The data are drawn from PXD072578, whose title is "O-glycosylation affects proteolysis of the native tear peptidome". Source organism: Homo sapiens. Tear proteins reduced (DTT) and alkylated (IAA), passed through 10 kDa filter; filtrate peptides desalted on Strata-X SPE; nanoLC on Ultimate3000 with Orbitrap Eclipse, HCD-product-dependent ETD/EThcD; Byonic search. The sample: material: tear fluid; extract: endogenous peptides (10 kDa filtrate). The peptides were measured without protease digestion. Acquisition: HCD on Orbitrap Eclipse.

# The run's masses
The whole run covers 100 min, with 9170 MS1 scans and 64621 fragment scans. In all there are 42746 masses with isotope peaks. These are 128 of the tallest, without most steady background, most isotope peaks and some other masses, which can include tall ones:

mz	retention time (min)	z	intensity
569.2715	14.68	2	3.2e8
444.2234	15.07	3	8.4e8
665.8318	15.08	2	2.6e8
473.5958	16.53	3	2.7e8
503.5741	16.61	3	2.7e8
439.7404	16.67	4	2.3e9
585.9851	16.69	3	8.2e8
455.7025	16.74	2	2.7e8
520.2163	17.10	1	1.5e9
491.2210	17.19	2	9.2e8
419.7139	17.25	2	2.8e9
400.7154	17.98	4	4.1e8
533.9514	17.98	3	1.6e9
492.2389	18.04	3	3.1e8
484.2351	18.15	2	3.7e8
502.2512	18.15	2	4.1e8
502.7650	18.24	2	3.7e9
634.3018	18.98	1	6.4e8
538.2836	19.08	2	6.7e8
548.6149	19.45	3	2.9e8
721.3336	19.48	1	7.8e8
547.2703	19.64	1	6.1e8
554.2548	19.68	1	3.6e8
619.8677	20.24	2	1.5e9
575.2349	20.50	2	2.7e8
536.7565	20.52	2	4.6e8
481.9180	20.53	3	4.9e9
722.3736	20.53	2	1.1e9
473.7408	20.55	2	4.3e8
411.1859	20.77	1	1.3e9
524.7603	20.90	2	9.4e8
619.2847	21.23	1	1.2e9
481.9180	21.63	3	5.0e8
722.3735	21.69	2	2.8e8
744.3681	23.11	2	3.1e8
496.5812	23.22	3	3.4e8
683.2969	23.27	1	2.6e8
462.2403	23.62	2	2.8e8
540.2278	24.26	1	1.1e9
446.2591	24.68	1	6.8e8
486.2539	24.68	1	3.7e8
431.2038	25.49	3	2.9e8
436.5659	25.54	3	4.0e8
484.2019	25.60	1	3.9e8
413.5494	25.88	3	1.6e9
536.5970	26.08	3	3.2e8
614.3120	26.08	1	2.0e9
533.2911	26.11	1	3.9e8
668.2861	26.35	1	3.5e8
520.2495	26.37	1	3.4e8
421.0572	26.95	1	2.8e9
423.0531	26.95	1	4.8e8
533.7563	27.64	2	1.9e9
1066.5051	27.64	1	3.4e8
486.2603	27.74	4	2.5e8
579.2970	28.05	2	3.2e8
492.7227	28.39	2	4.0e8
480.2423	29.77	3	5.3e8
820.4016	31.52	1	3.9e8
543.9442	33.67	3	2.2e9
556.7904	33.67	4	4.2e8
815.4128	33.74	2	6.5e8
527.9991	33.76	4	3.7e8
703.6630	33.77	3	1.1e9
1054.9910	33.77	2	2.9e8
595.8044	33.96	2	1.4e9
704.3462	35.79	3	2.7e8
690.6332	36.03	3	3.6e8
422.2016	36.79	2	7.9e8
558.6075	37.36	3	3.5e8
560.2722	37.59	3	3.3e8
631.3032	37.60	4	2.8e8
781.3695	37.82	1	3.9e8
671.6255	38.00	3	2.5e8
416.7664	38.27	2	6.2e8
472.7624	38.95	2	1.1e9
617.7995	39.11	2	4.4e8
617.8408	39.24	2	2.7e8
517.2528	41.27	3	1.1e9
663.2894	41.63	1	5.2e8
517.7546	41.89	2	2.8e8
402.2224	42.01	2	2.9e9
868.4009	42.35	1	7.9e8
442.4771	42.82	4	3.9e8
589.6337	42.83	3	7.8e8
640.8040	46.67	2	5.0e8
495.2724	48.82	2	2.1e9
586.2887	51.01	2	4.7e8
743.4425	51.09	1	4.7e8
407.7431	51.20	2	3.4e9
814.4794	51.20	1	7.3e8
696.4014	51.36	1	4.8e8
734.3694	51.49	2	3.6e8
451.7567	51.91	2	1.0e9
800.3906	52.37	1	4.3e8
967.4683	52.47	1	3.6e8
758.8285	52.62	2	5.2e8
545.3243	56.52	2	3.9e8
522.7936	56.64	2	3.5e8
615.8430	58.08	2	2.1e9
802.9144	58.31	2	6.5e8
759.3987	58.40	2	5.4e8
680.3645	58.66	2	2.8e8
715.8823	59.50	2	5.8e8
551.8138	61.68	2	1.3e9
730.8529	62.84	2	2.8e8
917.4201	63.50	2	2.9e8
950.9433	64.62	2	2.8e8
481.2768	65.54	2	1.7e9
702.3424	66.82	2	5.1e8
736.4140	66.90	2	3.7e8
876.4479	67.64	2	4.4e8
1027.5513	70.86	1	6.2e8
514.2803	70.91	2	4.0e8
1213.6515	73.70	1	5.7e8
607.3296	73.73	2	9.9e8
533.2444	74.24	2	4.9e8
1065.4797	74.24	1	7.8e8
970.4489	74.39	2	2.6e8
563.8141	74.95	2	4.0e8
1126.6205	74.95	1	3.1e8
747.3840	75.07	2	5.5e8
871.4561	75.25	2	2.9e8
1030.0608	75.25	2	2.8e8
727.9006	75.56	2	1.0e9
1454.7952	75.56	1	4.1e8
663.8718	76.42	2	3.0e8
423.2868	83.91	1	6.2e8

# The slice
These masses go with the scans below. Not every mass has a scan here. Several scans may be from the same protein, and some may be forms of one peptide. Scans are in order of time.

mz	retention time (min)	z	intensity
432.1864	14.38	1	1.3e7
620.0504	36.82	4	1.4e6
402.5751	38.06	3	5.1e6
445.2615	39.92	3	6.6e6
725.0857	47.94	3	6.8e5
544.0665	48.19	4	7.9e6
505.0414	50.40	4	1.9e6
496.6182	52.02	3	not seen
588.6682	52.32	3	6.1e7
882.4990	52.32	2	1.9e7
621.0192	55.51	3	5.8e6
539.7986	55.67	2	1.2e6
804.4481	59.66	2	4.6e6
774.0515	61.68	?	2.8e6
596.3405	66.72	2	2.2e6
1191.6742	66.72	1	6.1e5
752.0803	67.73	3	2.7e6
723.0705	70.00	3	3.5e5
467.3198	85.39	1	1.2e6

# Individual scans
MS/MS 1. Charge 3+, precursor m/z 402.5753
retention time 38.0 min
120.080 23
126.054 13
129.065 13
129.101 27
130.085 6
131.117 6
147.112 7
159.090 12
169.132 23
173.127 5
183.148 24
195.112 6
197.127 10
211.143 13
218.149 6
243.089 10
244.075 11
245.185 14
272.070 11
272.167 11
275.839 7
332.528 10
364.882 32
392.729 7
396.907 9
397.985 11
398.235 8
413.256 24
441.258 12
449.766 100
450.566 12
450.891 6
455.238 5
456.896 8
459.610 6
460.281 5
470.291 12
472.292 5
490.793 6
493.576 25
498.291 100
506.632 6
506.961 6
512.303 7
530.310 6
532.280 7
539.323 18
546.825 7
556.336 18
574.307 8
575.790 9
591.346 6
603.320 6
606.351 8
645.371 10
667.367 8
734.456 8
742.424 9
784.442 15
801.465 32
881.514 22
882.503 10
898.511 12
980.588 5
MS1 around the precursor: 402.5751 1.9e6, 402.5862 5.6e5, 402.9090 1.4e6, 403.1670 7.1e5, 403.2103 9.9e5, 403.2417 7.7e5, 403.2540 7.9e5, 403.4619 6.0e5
Annotation: {"272.167": "y2 +PR", "591.346": "y4 +YR", "801.465": "y6 +PL", "898.511": "y7 +P", "449.766": "y7²⁺", "498.291": "y8²⁺ +P", "332.528": "y8³⁺", "546.825": "y9²⁺ +P", "364.882": "y9³⁺", "211.143": "b2 +LP", "574.307": "y4-NH3", "784.442": "y6-NH3", "392.729": "y6-NH3²⁺", "881.514": "y7-NH3", "441.258": "y7-NH3²⁺", "183.148": "a2", "396.907": "precursor-NH3³⁺", "195.112": "int. PP"}
Peptide matches:
1. LPPPPLYRPR (confidence 0.99)

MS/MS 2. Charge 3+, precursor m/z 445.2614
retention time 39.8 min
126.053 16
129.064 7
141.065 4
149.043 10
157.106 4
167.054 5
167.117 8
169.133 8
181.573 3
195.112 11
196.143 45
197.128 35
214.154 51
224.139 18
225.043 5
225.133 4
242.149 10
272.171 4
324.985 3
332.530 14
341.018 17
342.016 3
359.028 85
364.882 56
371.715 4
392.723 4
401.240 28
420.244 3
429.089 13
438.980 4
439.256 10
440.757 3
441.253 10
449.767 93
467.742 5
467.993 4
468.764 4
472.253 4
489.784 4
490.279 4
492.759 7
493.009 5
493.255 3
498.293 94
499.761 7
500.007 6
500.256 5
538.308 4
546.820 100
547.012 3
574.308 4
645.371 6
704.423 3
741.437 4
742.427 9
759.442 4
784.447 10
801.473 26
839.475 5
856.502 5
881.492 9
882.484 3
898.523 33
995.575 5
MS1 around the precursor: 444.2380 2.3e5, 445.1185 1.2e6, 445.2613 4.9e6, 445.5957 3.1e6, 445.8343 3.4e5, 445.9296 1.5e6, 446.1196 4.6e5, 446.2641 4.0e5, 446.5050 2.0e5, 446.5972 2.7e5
Compared with scan 1, this peptide measures about 128.06 Da heavier. Shared peaks include scan 1's y2, y6, y7, y7²⁺, y8²⁺, y8³⁺, y9²⁺ and y9³⁺.
Annotation: {"272.171": "y2 +PR", "704.423": "y5 +LYR", "801.473": "y6 +P", "401.240": "y6²⁺", "898.523": "y7 +P", "449.767": "y7²⁺", "995.575": "y8 +P", "498.293": "y8²⁺", "332.530": "y8³⁺", "546.820": "y9²⁺ +P", "364.882": "y9³⁺", "242.149": "b2 +QL", "574.308": "y4-NH3", "784.447": "y6-NH3", "392.723": "y6-NH3²⁺", "881.492": "y7-NH3", "441.253": "y7-NH3²⁺", "489.784": "y8-NH3²⁺", "538.308": "y9-NH3²⁺", "224.139": "b2-H2O", "214.154": "a2", "439.256": "precursor-H2O³⁺", "167.117": "int. PP-CO", "195.112": "int. PP"}
Peptide matches:
1. QLPPPPLYRPR (confidence 0.99)

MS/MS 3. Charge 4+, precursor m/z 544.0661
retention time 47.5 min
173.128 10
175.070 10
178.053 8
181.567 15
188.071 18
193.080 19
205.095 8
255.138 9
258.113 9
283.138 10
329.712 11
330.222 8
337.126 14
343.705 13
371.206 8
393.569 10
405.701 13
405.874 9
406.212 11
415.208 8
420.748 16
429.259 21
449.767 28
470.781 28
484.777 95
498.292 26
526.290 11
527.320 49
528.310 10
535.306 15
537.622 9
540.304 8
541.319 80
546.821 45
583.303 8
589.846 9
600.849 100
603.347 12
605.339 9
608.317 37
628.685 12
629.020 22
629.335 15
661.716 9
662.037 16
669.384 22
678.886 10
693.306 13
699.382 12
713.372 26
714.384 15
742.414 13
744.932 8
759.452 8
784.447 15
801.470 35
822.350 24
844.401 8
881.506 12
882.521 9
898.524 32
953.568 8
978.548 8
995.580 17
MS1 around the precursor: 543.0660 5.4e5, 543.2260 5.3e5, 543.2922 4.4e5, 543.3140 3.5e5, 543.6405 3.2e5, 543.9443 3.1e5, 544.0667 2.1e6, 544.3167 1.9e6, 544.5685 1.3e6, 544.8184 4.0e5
Against scan 2, this peptide measures about 839.47 Da heavier. Shared peaks include that scan's y6, y7, y7²⁺, y8, y8²⁺ and y9²⁺.
Annotation: {"801.470": "y6", "898.524": "y7 +P", "449.767": "y7²⁺", "995.580": "y8 +P", "498.292": "y8²⁺", "546.821": "y9²⁺ +P", "343.705": "b5²⁺", "420.748": "b7²⁺ +PG", "484.777": "b8²⁺ +Q", "541.319": "b9²⁺ +L", "589.846": "b10²⁺ +P", "393.569": "b10³⁺", "528.310": "b14³⁺", "784.447": "y6-NH3", "881.506": "y7-NH3", "978.548": "y8-NH3", "669.384": "b5-NH3"}
Peptide matches:
1. RRPYLPGQLPPPPLYRPR (confidence 0.90)

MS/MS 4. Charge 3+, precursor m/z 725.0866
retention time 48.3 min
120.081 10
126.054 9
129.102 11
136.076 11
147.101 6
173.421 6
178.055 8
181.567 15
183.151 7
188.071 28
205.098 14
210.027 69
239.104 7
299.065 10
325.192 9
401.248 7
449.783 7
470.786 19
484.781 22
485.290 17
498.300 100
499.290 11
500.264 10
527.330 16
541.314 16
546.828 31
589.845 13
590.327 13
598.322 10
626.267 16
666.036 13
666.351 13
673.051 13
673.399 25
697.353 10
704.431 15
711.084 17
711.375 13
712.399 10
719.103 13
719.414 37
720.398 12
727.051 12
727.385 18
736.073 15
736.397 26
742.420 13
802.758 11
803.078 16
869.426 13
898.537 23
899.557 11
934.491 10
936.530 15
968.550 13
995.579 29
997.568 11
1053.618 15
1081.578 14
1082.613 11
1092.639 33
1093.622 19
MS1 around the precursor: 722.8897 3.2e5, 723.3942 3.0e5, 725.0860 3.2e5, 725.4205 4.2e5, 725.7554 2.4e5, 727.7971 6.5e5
The same neutral mass as scan 3, at another charge. Shared peaks include that scan's b8²⁺, b9²⁺, b10²⁺, y7, y8, y8²⁺ and y9²⁺.
Annotation: {"704.431": "y5", "401.248": "y6²⁺ +P", "898.537": "y7 +P", "995.579": "y8 +P", "498.300": "y8²⁺", "1092.639": "y9 +P", "546.828": "y9²⁺", "968.550": "b8", "484.781": "b8²⁺", "541.314": "b9²⁺ +L", "589.845": "b10²⁺ +P", "719.103": "precursor-H2O³⁺", "719.414": "precursor-NH3³⁺", "136.076": "Y immonium"}
Peptide matches:
1. RRPYLPGQLPPPPLYRPR (confidence 0.90)

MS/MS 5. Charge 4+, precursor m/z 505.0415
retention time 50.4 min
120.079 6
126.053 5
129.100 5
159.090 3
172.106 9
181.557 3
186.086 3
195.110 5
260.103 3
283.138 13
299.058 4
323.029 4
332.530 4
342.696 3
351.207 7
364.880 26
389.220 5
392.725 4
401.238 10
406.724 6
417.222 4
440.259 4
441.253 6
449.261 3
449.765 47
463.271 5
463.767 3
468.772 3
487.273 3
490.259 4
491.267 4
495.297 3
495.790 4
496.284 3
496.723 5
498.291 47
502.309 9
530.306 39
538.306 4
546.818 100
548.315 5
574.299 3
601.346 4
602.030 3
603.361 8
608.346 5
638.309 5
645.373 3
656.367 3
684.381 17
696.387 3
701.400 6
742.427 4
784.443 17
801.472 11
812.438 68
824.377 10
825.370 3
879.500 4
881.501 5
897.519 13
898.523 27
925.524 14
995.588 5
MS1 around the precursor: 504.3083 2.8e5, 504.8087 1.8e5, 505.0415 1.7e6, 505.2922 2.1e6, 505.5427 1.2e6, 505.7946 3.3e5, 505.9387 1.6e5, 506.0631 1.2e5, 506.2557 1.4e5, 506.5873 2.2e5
Compared with scan 3, the neutral mass is about 156.10 Da lighter. Shared peaks include scan 3's y6, y7, y7²⁺, y8²⁺ and y9²⁺. Shifted by that mass, divided by the ion's charge: scan 3's b7²⁺ to 342.696 (b6²⁺ here), b8²⁺ to 406.724 (b7²⁺ here), b9²⁺ to 463.271 (b8²⁺ here).
Annotation: {"801.472": "y6", "401.238": "y6²⁺", "898.523": "y7 +P", "449.765": "y7²⁺", "498.291": "y8²⁺ +P", "332.530": "y8³⁺", "546.818": "y9²⁺ +P", "364.880": "y9³⁺", "603.361": "y10²⁺ +L", "417.222": "b3 +RPY", "530.306": "b4 +L", "684.381": "b6 +PG", "342.696": "b6²⁺", "812.438": "b7 +Q", "406.724": "b7²⁺", "925.524": "b8 +L", "463.271": "b8²⁺", "784.443": "y6-NH3", "392.725": "y6-NH3²⁺", "881.501": "y7-NH3", "441.253": "y7-NH3²⁺", "538.306": "y9-NH3²⁺", "502.309": "a4", "186.086": "int. GQ", "283.138": "int. PGQ", "389.220": "int. PPPP"}
Peptide matches:
1. RPYLPGQLPPPPLYRPR (confidence 0.99)

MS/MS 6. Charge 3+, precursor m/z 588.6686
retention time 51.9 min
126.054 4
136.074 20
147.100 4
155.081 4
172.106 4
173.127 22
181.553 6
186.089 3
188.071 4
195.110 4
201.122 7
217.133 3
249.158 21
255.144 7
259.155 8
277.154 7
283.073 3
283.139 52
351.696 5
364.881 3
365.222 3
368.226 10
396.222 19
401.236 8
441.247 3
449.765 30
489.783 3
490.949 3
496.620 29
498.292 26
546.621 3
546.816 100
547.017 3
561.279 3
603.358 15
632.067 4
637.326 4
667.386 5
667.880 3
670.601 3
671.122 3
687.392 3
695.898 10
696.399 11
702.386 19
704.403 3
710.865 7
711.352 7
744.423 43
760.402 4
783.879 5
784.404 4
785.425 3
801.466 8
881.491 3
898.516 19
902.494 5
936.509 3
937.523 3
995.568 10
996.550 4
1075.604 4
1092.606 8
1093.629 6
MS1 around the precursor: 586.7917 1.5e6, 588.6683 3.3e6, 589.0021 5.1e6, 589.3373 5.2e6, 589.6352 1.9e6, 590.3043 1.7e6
Compared with scan 5, the neutral mass is about 253.15 Da lighter. Recurring here: that scan's y6, y6²⁺, y7, y7²⁺, y8²⁺, y9²⁺ and y10²⁺. Moved by the same mass: that scan's b4 to 277.154 (b2 here).
Annotation: {"801.466": "y6", "401.236": "y6²⁺", "898.516": "y7 +P", "449.765": "y7²⁺", "995.568": "y8 +P", "498.292": "y8²⁺", "546.816": "y9²⁺ +P", "603.358": "y10²⁺ +L", "667.386": "y11²⁺ +Q", "695.898": "y12²⁺ +G", "744.423": "y13²⁺ +P", "496.620": "y13³⁺", "277.154": "b2 +YL", "255.144": "y2-NH3", "687.392": "y5-NH3", "881.491": "y7-NH3", "441.247": "y7-NH3²⁺", "489.783": "y8-NH3²⁺", "1075.604": "y9-NH3", "249.158": "a2", "155.081": "int. PG", "195.110": "int. PP", "283.139": "int. PGQ", "396.222": "int. LPGQ", "136.074": "Y immonium", "696.399": "y12²⁺+i"}
Peptide matches:
1. YLPGQLPPPPLYRPR (confidence 0.99)

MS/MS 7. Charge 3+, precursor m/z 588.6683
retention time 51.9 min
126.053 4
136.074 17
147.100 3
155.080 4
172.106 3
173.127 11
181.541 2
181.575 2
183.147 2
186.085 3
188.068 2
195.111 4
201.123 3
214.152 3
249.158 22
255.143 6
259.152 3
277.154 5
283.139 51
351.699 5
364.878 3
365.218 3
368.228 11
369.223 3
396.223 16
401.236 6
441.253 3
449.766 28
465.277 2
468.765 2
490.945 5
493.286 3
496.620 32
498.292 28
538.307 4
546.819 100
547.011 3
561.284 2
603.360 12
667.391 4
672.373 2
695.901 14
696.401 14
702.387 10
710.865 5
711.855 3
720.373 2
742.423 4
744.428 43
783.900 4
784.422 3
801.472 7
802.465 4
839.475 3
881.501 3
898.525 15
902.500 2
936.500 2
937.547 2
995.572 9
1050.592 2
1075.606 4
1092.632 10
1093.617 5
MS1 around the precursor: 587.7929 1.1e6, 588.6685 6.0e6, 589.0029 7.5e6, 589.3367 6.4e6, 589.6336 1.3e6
Same precursor as scan 6 and at about the same time. Shared peaks include scan 6's y8, y8²⁺, y9²⁺, y10²⁺, y11²⁺, y12²⁺, y13²⁺ and y13³⁺.
Annotation: {"801.472": "y6", "401.236": "y6²⁺", "898.525": "y7 +P", "449.766": "y7²⁺", "995.572": "y8 +P", "498.292": "y8²⁺", "1092.632": "y9 +P", "546.819": "y9²⁺", "603.360": "y10²⁺ +L", "667.391": "y11²⁺ +Q", "695.901": "y12²⁺ +G", "744.428": "y13²⁺ +P", "496.620": "y13³⁺", "277.154": "b2 +YL", "672.373": "b6", "255.143": "y2-NH3", "881.501": "y7-NH3", "441.253": "y7-NH3²⁺", "1075.606": "y9-NH3", "538.307": "y9-NH3²⁺", "249.158": "a2", "155.080": "int. PG", "186.085": "int. GQ", "195.111": "int. PP", "283.139": "int. PGQ", "396.223": "int. LPGQ", "136.074": "Y immonium", "696.401": "y12²⁺+i"}
Peptide matches:
1. YLPGQLPPPPLYRPR (confidence 0.99)

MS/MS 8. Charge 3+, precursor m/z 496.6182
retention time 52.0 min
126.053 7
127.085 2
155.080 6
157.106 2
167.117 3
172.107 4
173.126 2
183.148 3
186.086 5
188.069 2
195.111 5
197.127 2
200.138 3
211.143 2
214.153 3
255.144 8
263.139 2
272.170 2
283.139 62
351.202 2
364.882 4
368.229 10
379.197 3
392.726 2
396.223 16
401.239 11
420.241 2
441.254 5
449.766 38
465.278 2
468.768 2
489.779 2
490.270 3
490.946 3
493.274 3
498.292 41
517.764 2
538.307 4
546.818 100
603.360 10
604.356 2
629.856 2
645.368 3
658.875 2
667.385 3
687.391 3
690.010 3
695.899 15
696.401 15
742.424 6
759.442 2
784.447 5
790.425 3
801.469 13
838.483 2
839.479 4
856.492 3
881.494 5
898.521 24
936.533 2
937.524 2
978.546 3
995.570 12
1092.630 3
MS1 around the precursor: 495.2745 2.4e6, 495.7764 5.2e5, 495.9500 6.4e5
Against scan 2, the neutral mass is about 154.07 Da heavier. Shared peaks include that scan's y2, y6, y6²⁺, y7, y7²⁺, y8, y8²⁺ and y9²⁺. Shifted by that mass: that scan's b2 to 396.223 (b4 here).
Annotation: {"272.170": "y2 +PR", "801.469": "y6", "401.239": "y6²⁺", "898.521": "y7 +P", "449.766": "y7²⁺", "995.570": "y8 +P", "498.292": "y8²⁺", "1092.630": "y9 +P", "546.818": "y9²⁺", "603.360": "y10²⁺ +L", "667.385": "y11²⁺ +Q", "695.899": "y12²⁺ +G", "155.080": "b2 +PG", "283.139": "b3 +Q", "396.223": "b4 +L", "493.274": "b5 +P", "157.106": "y1-H2O", "392.726": "y6-NH3²⁺", "881.494": "y7-NH3", "441.254": "y7-NH3²⁺", "978.546": "y8-NH3", "489.779": "y8-NH3²⁺", "538.307": "y9-NH3²⁺", "658.875": "y11-NH3²⁺", "379.197": "b4-NH3", "127.085": "a2", "255.144": "a3", "368.229": "a4", "465.278": "a5", "490.946": "precursor-NH3³⁺", "167.117": "int. PP-CO", "183.148": "int. LP-CO", "186.086": "int. GQ", "195.111": "int. PP", "211.143": "int. LP", "696.401": "y12²⁺+i"}
Peptide matches:
1. PGQLPPPPLYRPR (confidence 0.99)

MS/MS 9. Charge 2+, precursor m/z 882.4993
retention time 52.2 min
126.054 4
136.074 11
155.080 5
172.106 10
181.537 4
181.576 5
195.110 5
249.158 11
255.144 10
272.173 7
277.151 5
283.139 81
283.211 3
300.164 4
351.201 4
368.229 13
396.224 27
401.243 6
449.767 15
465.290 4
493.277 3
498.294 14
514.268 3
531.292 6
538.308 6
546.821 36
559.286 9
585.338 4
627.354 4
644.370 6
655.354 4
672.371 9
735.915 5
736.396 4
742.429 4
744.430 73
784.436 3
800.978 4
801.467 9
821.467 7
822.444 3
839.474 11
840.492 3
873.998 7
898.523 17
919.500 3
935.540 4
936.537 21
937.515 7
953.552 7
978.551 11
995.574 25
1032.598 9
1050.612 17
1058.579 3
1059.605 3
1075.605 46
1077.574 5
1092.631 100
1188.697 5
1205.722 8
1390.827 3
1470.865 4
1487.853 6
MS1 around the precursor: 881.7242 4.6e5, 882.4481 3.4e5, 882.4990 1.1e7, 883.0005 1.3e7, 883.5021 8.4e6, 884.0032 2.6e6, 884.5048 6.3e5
Same neutral mass as scan 6, in a different charge state and at about the same time. Recurring here: scan 6's b2, y6, y7, y7²⁺, y8, y8²⁺, y9²⁺ and y13²⁺.
Annotation: {"272.173": "y2 +PR", "801.467": "y6", "898.523": "y7 +P", "449.767": "y7²⁺", "995.574": "y8 +P", "498.294": "y8²⁺", "1092.631": "y9 +P", "546.821": "y9²⁺", "1205.722": "y10 +L", "1487.853": "y13 +PGQ", "744.430": "y13²⁺", "800.978": "y14²⁺ +L", "277.151": "b2 +YL", "559.286": "b5 +PGQ", "672.371": "b6 +L", "255.144": "y2-NH3", "784.436": "y6-NH3", "978.551": "y8-NH3", "1075.605": "y9-NH3", "538.308": "y9-NH3²⁺", "1188.697": "y10-NH3", "735.915": "y13-NH3²⁺", "655.354": "b6-NH3", "249.158": "a2", "531.292": "a5", "873.998": "precursor-NH3²⁺", "155.080": "int. PG", "283.139": "int. PGQ", "396.224": "int. LPGQ", "493.277": "int. PGQLP", "136.074": "Y immonium"}
Peptide matches:
1. YLPGQLPPPPLYRPR (confidence 0.99)

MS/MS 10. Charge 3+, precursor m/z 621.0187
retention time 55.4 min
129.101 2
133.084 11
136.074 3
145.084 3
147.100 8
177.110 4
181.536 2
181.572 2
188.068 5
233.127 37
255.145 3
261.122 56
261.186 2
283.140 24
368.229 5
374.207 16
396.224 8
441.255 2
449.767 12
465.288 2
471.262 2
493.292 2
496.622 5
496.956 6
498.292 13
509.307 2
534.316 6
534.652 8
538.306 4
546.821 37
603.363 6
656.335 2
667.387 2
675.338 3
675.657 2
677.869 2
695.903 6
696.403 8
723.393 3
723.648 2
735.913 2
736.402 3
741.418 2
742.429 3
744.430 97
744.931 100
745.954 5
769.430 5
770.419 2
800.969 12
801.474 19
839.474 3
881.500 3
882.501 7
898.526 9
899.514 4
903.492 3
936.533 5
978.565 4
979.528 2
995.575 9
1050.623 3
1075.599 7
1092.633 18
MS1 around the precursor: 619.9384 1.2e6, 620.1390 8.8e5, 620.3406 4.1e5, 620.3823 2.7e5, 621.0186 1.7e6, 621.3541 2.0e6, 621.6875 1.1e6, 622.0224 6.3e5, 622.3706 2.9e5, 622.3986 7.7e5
Against scan 9, the neutral mass is about 97.05 Da heavier. Recurring here: scan 9's y7, y7²⁺, y8, y8²⁺, y9, y9²⁺, y13²⁺ and y14²⁺. Shifted by that mass: that scan's b2 to 374.207 (b3 here), b5 to 656.335 (b6 here), b6 to 769.430 (b7 here).
Annotation: {"801.474": "y6", "898.526": "y7 +P", "449.767": "y7²⁺", "995.575": "y8 +P", "498.292": "y8²⁺", "1092.633": "y9 +P", "546.821": "y9²⁺", "603.363": "y10²⁺ +L", "667.387": "y11²⁺ +Q", "695.903": "y12²⁺ +G", "744.430": "y13²⁺ +P", "496.622": "y13³⁺", "800.969": "y14²⁺ +L", "534.316": "y14³⁺", "882.501": "y15²⁺ +Y", "261.122": "b2 +PY", "374.207": "b3 +L", "471.262": "b4 +P", "656.335": "b6 +GQ", "769.430": "b7 +L", "255.145": "y2-NH3", "881.500": "y7-NH3", "441.255": "y7-NH3²⁺", "978.565": "y8-NH3", "1075.599": "y9-NH3", "538.306": "y9-NH3²⁺", "735.913": "y13-NH3²⁺", "233.127": "a2", "283.140": "int. PGQ", "396.224": "int. LPGQ", "136.074": "Y immonium", "496.956": "y13³⁺+i", "534.652": "y14³⁺+i", "696.403": "y12²⁺+i", "744.931": "y13²⁺+i"}
Peptide matches:
1. PYLPGQLPPPPLYRPR (confidence 0.99)

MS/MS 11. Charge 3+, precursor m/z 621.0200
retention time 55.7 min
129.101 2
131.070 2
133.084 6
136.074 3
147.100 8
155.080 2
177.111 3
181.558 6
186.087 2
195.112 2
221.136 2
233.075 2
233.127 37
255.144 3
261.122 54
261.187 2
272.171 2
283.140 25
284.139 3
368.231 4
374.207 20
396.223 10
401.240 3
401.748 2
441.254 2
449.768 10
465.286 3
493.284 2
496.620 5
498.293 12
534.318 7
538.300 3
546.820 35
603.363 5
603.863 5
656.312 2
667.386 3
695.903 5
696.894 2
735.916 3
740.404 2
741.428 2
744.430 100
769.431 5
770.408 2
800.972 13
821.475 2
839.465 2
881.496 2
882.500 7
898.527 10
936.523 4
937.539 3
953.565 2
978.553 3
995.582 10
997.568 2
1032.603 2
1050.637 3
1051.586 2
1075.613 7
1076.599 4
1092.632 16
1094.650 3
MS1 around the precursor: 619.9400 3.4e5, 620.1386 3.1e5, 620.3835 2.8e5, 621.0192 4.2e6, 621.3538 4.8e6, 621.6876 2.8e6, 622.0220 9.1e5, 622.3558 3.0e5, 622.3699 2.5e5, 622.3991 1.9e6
Same precursor as scan 10 and at about the same time. Recurring here: that scan's y10²⁺, y11²⁺, y12²⁺, y13²⁺, y13³⁺, y14²⁺, y14³⁺ and y15²⁺.
Annotation: {"272.171": "y2 +PR", "401.240": "y6²⁺", "898.527": "y7 +P", "449.768": "y7²⁺", "995.582": "y8 +P", "498.293": "y8²⁺", "1092.632": "y9 +P", "546.820": "y9²⁺", "603.363": "y10²⁺ +L", "667.386": "y11²⁺ +Q", "695.903": "y12²⁺ +G", "744.430": "y13²⁺ +P", "496.620": "y13³⁺", "800.972": "y14²⁺ +L", "534.318": "y14³⁺", "882.500": "y15²⁺ +Y", "261.122": "b2 +PY", "374.207": "b3 +L", "769.431": "b7", "255.144": "y2-NH3", "881.496": "y7-NH3", "441.254": "y7-NH3²⁺", "978.553": "y8-NH3", "1075.613": "y9-NH3", "735.916": "y13-NH3²⁺", "233.127": "a2", "741.428": "a7", "155.080": "int. PG", "186.087": "int. GQ", "195.112": "int. PP", "283.140": "int. PGQ", "396.223": "int. LPGQ", "136.074": "Y immonium", "603.863": "y10²⁺+i"}
Peptide matches:
1. PYLPGQLPPPPLYRPR (confidence 0.99)

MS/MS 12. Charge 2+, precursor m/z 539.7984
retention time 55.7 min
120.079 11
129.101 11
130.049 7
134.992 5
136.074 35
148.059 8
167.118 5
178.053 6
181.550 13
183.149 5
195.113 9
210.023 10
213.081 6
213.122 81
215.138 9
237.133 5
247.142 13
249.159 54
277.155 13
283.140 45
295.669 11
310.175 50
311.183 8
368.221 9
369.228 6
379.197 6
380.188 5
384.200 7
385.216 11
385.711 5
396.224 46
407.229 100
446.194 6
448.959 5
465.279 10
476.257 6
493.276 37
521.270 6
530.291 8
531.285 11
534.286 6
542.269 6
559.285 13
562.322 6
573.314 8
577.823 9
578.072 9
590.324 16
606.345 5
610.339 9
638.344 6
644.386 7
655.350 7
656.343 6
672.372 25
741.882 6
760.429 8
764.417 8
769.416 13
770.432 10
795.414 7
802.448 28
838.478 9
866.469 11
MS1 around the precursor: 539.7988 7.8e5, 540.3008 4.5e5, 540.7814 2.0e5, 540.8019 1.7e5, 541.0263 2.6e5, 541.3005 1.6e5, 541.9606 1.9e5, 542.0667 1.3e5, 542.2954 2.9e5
Against scan 7, this peptide measures about 685.40 Da lighter. Recurring here: that scan's b2 and b6. Moved by the same mass: that scan's y7 to 213.122 (y2 here), y8 to 310.175 (y3 here), y9 to 407.229 (y4 here).
Annotation: {"213.122": "y2 +PP", "310.175": "y3 +P", "407.229": "y4 +P", "802.448": "y8", "277.155": "b2 +YL", "559.285": "b5 +PGQ", "672.372": "b6 +L", "769.416": "b7 +P", "866.469": "b8 +P", "195.113": "y2-H2O", "542.269": "b5-NH3", "655.350": "b6-NH3", "249.159": "a2", "838.478": "a8", "531.285": "precursor-NH3²⁺", "283.140": "int. PGQ", "396.224": "int. LPGQ", "493.276": "int. PGQLP", "590.324": "int. PGQLPP", "136.074": "Y immonium"}
Peptide matches:
1. YLPGQLPPPP (confidence 0.99)

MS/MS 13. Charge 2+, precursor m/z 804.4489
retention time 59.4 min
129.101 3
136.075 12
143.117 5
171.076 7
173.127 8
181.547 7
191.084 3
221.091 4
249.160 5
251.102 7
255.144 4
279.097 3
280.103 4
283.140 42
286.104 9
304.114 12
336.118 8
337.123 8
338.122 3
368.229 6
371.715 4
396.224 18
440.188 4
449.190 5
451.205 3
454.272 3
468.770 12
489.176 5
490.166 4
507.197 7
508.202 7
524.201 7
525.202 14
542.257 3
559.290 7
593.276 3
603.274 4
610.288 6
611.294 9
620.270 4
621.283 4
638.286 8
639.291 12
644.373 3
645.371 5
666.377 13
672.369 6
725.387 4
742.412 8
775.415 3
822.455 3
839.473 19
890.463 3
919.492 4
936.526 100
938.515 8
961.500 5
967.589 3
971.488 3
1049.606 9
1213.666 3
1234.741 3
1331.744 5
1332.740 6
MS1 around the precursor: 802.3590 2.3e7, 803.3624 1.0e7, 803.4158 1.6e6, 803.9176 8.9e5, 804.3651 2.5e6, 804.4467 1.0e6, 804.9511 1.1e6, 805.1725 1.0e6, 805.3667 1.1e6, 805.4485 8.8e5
Relative to scan 7, the neutral mass is about 156.10 Da lighter. Recurring here: scan 7's b6. Shifted by that mass, divided by the ion's charge: that scan's y6 to 645.371 (y5 here), y7 to 742.412 (y6 here), y8 to 839.473 (y7 here), y9 to 936.526 (y8 here), y9²⁺ to 468.770 (y8²⁺ here).
Annotation: {"645.371": "y5", "742.412": "y6 +P", "839.473": "y7 +P", "936.526": "y8 +P", "468.770": "y8²⁺", "1049.606": "y9 +L", "1331.744": "y12 +PGQ", "666.377": "y12²⁺", "559.290": "b5", "672.369": "b6 +L", "255.144": "y2-NH3", "725.387": "y6-NH3", "822.455": "y7-NH3", "919.492": "y8-NH3", "542.257": "b5-NH3", "249.160": "a2", "644.373": "a6", "283.140": "int. PGQ", "396.224": "int. LPGQ", "136.075": "Y immonium", "1332.740": "y12+i"}
Peptide matches:
1. YLPGQLPPPPLYRP (confidence 0.90)

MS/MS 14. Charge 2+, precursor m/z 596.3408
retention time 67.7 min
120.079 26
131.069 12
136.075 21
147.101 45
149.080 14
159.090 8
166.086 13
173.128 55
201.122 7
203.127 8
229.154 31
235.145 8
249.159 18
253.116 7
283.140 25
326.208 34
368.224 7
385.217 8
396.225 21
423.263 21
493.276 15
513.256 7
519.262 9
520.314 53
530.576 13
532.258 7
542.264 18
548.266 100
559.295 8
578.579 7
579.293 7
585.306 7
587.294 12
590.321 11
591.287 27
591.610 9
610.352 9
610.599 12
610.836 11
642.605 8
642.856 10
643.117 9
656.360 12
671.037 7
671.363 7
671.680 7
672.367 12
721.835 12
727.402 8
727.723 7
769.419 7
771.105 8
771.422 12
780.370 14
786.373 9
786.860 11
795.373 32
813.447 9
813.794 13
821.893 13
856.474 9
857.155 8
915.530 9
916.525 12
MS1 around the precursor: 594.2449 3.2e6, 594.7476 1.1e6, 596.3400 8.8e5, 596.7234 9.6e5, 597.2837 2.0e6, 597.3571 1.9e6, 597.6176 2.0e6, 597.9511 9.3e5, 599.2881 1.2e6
Relative to scan 12, this peptide measures about 113.08 Da heavier. Recurring here: scan 12's b5, b6 and b7. Shifted by that mass: scan 12's y2 to 326.208 (y3 here), y3 to 423.263 (y4 here), y4 to 520.314 (y5 here), y8 to 915.530 (y9 here).
Annotation: {"229.154": "y2 +PL", "326.208": "y3 +P", "423.263": "y4 +P", "520.314": "y5 +P", "915.530": "y9", "559.295": "b5", "672.367": "b6 +L", "769.419": "b7 +P", "542.264": "b5-NH3", "249.159": "a2", "283.140": "int. PGQ", "396.225": "int. LPGQ", "493.276": "int. PGQLP", "136.075": "Y immonium"}
Peptide matches:
1. YLPGQLPPPPL (confidence 0.99)

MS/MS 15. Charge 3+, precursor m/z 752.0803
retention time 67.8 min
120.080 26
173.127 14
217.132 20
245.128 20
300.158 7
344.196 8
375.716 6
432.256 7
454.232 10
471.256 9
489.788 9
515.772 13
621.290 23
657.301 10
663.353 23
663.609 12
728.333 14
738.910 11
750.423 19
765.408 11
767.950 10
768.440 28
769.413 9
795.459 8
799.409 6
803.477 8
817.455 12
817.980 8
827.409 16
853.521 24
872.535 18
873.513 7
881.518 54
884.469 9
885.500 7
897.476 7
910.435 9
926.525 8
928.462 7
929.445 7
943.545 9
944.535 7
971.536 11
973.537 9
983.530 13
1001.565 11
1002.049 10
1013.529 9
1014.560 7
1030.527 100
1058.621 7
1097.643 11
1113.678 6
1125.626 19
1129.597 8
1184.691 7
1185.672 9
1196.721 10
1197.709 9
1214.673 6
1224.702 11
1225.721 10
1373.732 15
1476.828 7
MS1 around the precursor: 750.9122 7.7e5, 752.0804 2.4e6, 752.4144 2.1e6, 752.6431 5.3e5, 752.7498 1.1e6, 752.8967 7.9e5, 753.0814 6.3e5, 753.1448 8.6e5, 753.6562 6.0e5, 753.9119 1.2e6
Annotation: {"621.290": "y6", "1030.527": "y10", "515.772": "y10²⁺", "1129.597": "y11 +V", "1373.732": "y13 +PF", "768.440": "b7", "881.518": "b8 +L", "489.788": "b9²⁺ +P", "1125.626": "b10 +F", "1224.702": "b11 +V", "767.950": "b14²⁺ +PGR", "1001.565": "b19²⁺", "454.232": "b4-NH3", "750.423": "b7-H2O", "375.716": "b7-H2O²⁺", "432.256": "b8-H2O²⁺", "853.521": "a8", "1097.643": "a10", "1196.721": "a11", "217.132": "int. PF-CO", "245.128": "int. PF", "344.196": "int. PFV", "120.080": "F immonium"}
Peptide matches:
1. RLNSPLSLPFVPGRVPPSSFS (confidence 0.90)

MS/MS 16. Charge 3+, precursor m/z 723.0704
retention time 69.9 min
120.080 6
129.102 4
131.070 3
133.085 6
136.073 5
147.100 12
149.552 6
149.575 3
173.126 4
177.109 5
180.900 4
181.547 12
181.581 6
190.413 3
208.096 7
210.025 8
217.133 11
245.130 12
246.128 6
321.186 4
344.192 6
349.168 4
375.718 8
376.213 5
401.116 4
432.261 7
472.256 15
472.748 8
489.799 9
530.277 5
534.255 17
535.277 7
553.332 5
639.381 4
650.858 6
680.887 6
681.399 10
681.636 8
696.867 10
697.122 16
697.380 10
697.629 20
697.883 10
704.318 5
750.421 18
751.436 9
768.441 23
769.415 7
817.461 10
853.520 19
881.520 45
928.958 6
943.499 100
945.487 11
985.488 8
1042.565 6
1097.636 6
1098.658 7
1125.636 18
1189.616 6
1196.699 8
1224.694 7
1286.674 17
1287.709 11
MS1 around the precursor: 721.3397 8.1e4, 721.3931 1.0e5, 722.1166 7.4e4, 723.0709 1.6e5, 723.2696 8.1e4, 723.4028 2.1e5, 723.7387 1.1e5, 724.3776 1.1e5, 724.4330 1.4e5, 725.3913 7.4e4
Compared with scan 15, the neutral mass is about 87.03 Da lighter. Recurring here: scan 15's b7, b8, b9²⁺, b10 and b11. Moved by the same mass, divided by the ion's charge: that scan's y6 to 534.255 (y5 here), y10 to 943.499 (y9 here), y10²⁺ to 472.256 (y9²⁺ here), y11 to 1042.565 (y10 here), y13 to 1286.674 (y12 here).
Annotation: {"534.255": "y5", "943.499": "y9", "472.256": "y9²⁺", "1042.565": "y10 +V", "1189.616": "y11 +F", "1286.674": "y12 +P", "681.399": "b6", "768.441": "b7 +S", "881.520": "b8 +L", "489.799": "b9²⁺ +P", "1125.636": "b10 +F", "1224.694": "b11 +V", "750.421": "b7-H2O", "375.718": "b7-H2O²⁺", "376.213": "b7-NH3²⁺", "432.261": "b8-H2O²⁺", "680.887": "b13-H2O²⁺", "853.520": "a8", "1097.636": "a10", "217.133": "int. PF-CO", "245.130": "int. PF", "120.080": "F immonium"}
Peptide matches:
1. RLNSPLSLPFVPGRVPPSSF (confidence 0.90)

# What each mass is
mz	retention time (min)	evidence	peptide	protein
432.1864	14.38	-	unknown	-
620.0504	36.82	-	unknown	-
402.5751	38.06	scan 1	LPPPPLYRPR	OPRPN
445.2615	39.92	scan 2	QLPPPPLYRPR	OPRPN
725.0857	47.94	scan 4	RRPYLPGQLPPPPLYRPR	OPRPN
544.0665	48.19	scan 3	RRPYLPGQLPPPPLYRPR	OPRPN
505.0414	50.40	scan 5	RPYLPGQLPPPPLYRPR	OPRPN
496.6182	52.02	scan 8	PGQLPPPPLYRPR	OPRPN
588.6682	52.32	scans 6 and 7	YLPGQLPPPPLYRPR	OPRPN
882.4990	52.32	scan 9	YLPGQLPPPPLYRPR	OPRPN
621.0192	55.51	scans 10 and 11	PYLPGQLPPPPLYRPR	OPRPN
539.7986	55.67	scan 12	YLPGQLPPPP	OPRPN
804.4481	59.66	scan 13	YLPGQLPPPPLYRP	OPRPN
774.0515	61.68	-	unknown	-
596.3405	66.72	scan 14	YLPGQLPPPPL	OPRPN
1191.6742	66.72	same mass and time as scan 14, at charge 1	YLPGQLPPPPL	OPRPN
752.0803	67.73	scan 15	RLNSPLSLPFVPGRVPPSSFS	OPRPN
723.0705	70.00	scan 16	RLNSPLSLPFVPGRVPPSSF	OPRPN
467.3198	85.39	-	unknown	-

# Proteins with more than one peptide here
- Scans 1, 2, 3, 4, 5, 6, 7, 8, 9, 10, 11, 12, 13, 14, 15 and 16: 12 peptides of Opiorphin prepropeptide (OPRPN, Q99935). These scans cover residues 26-43 and 56-76 of its 248 residues.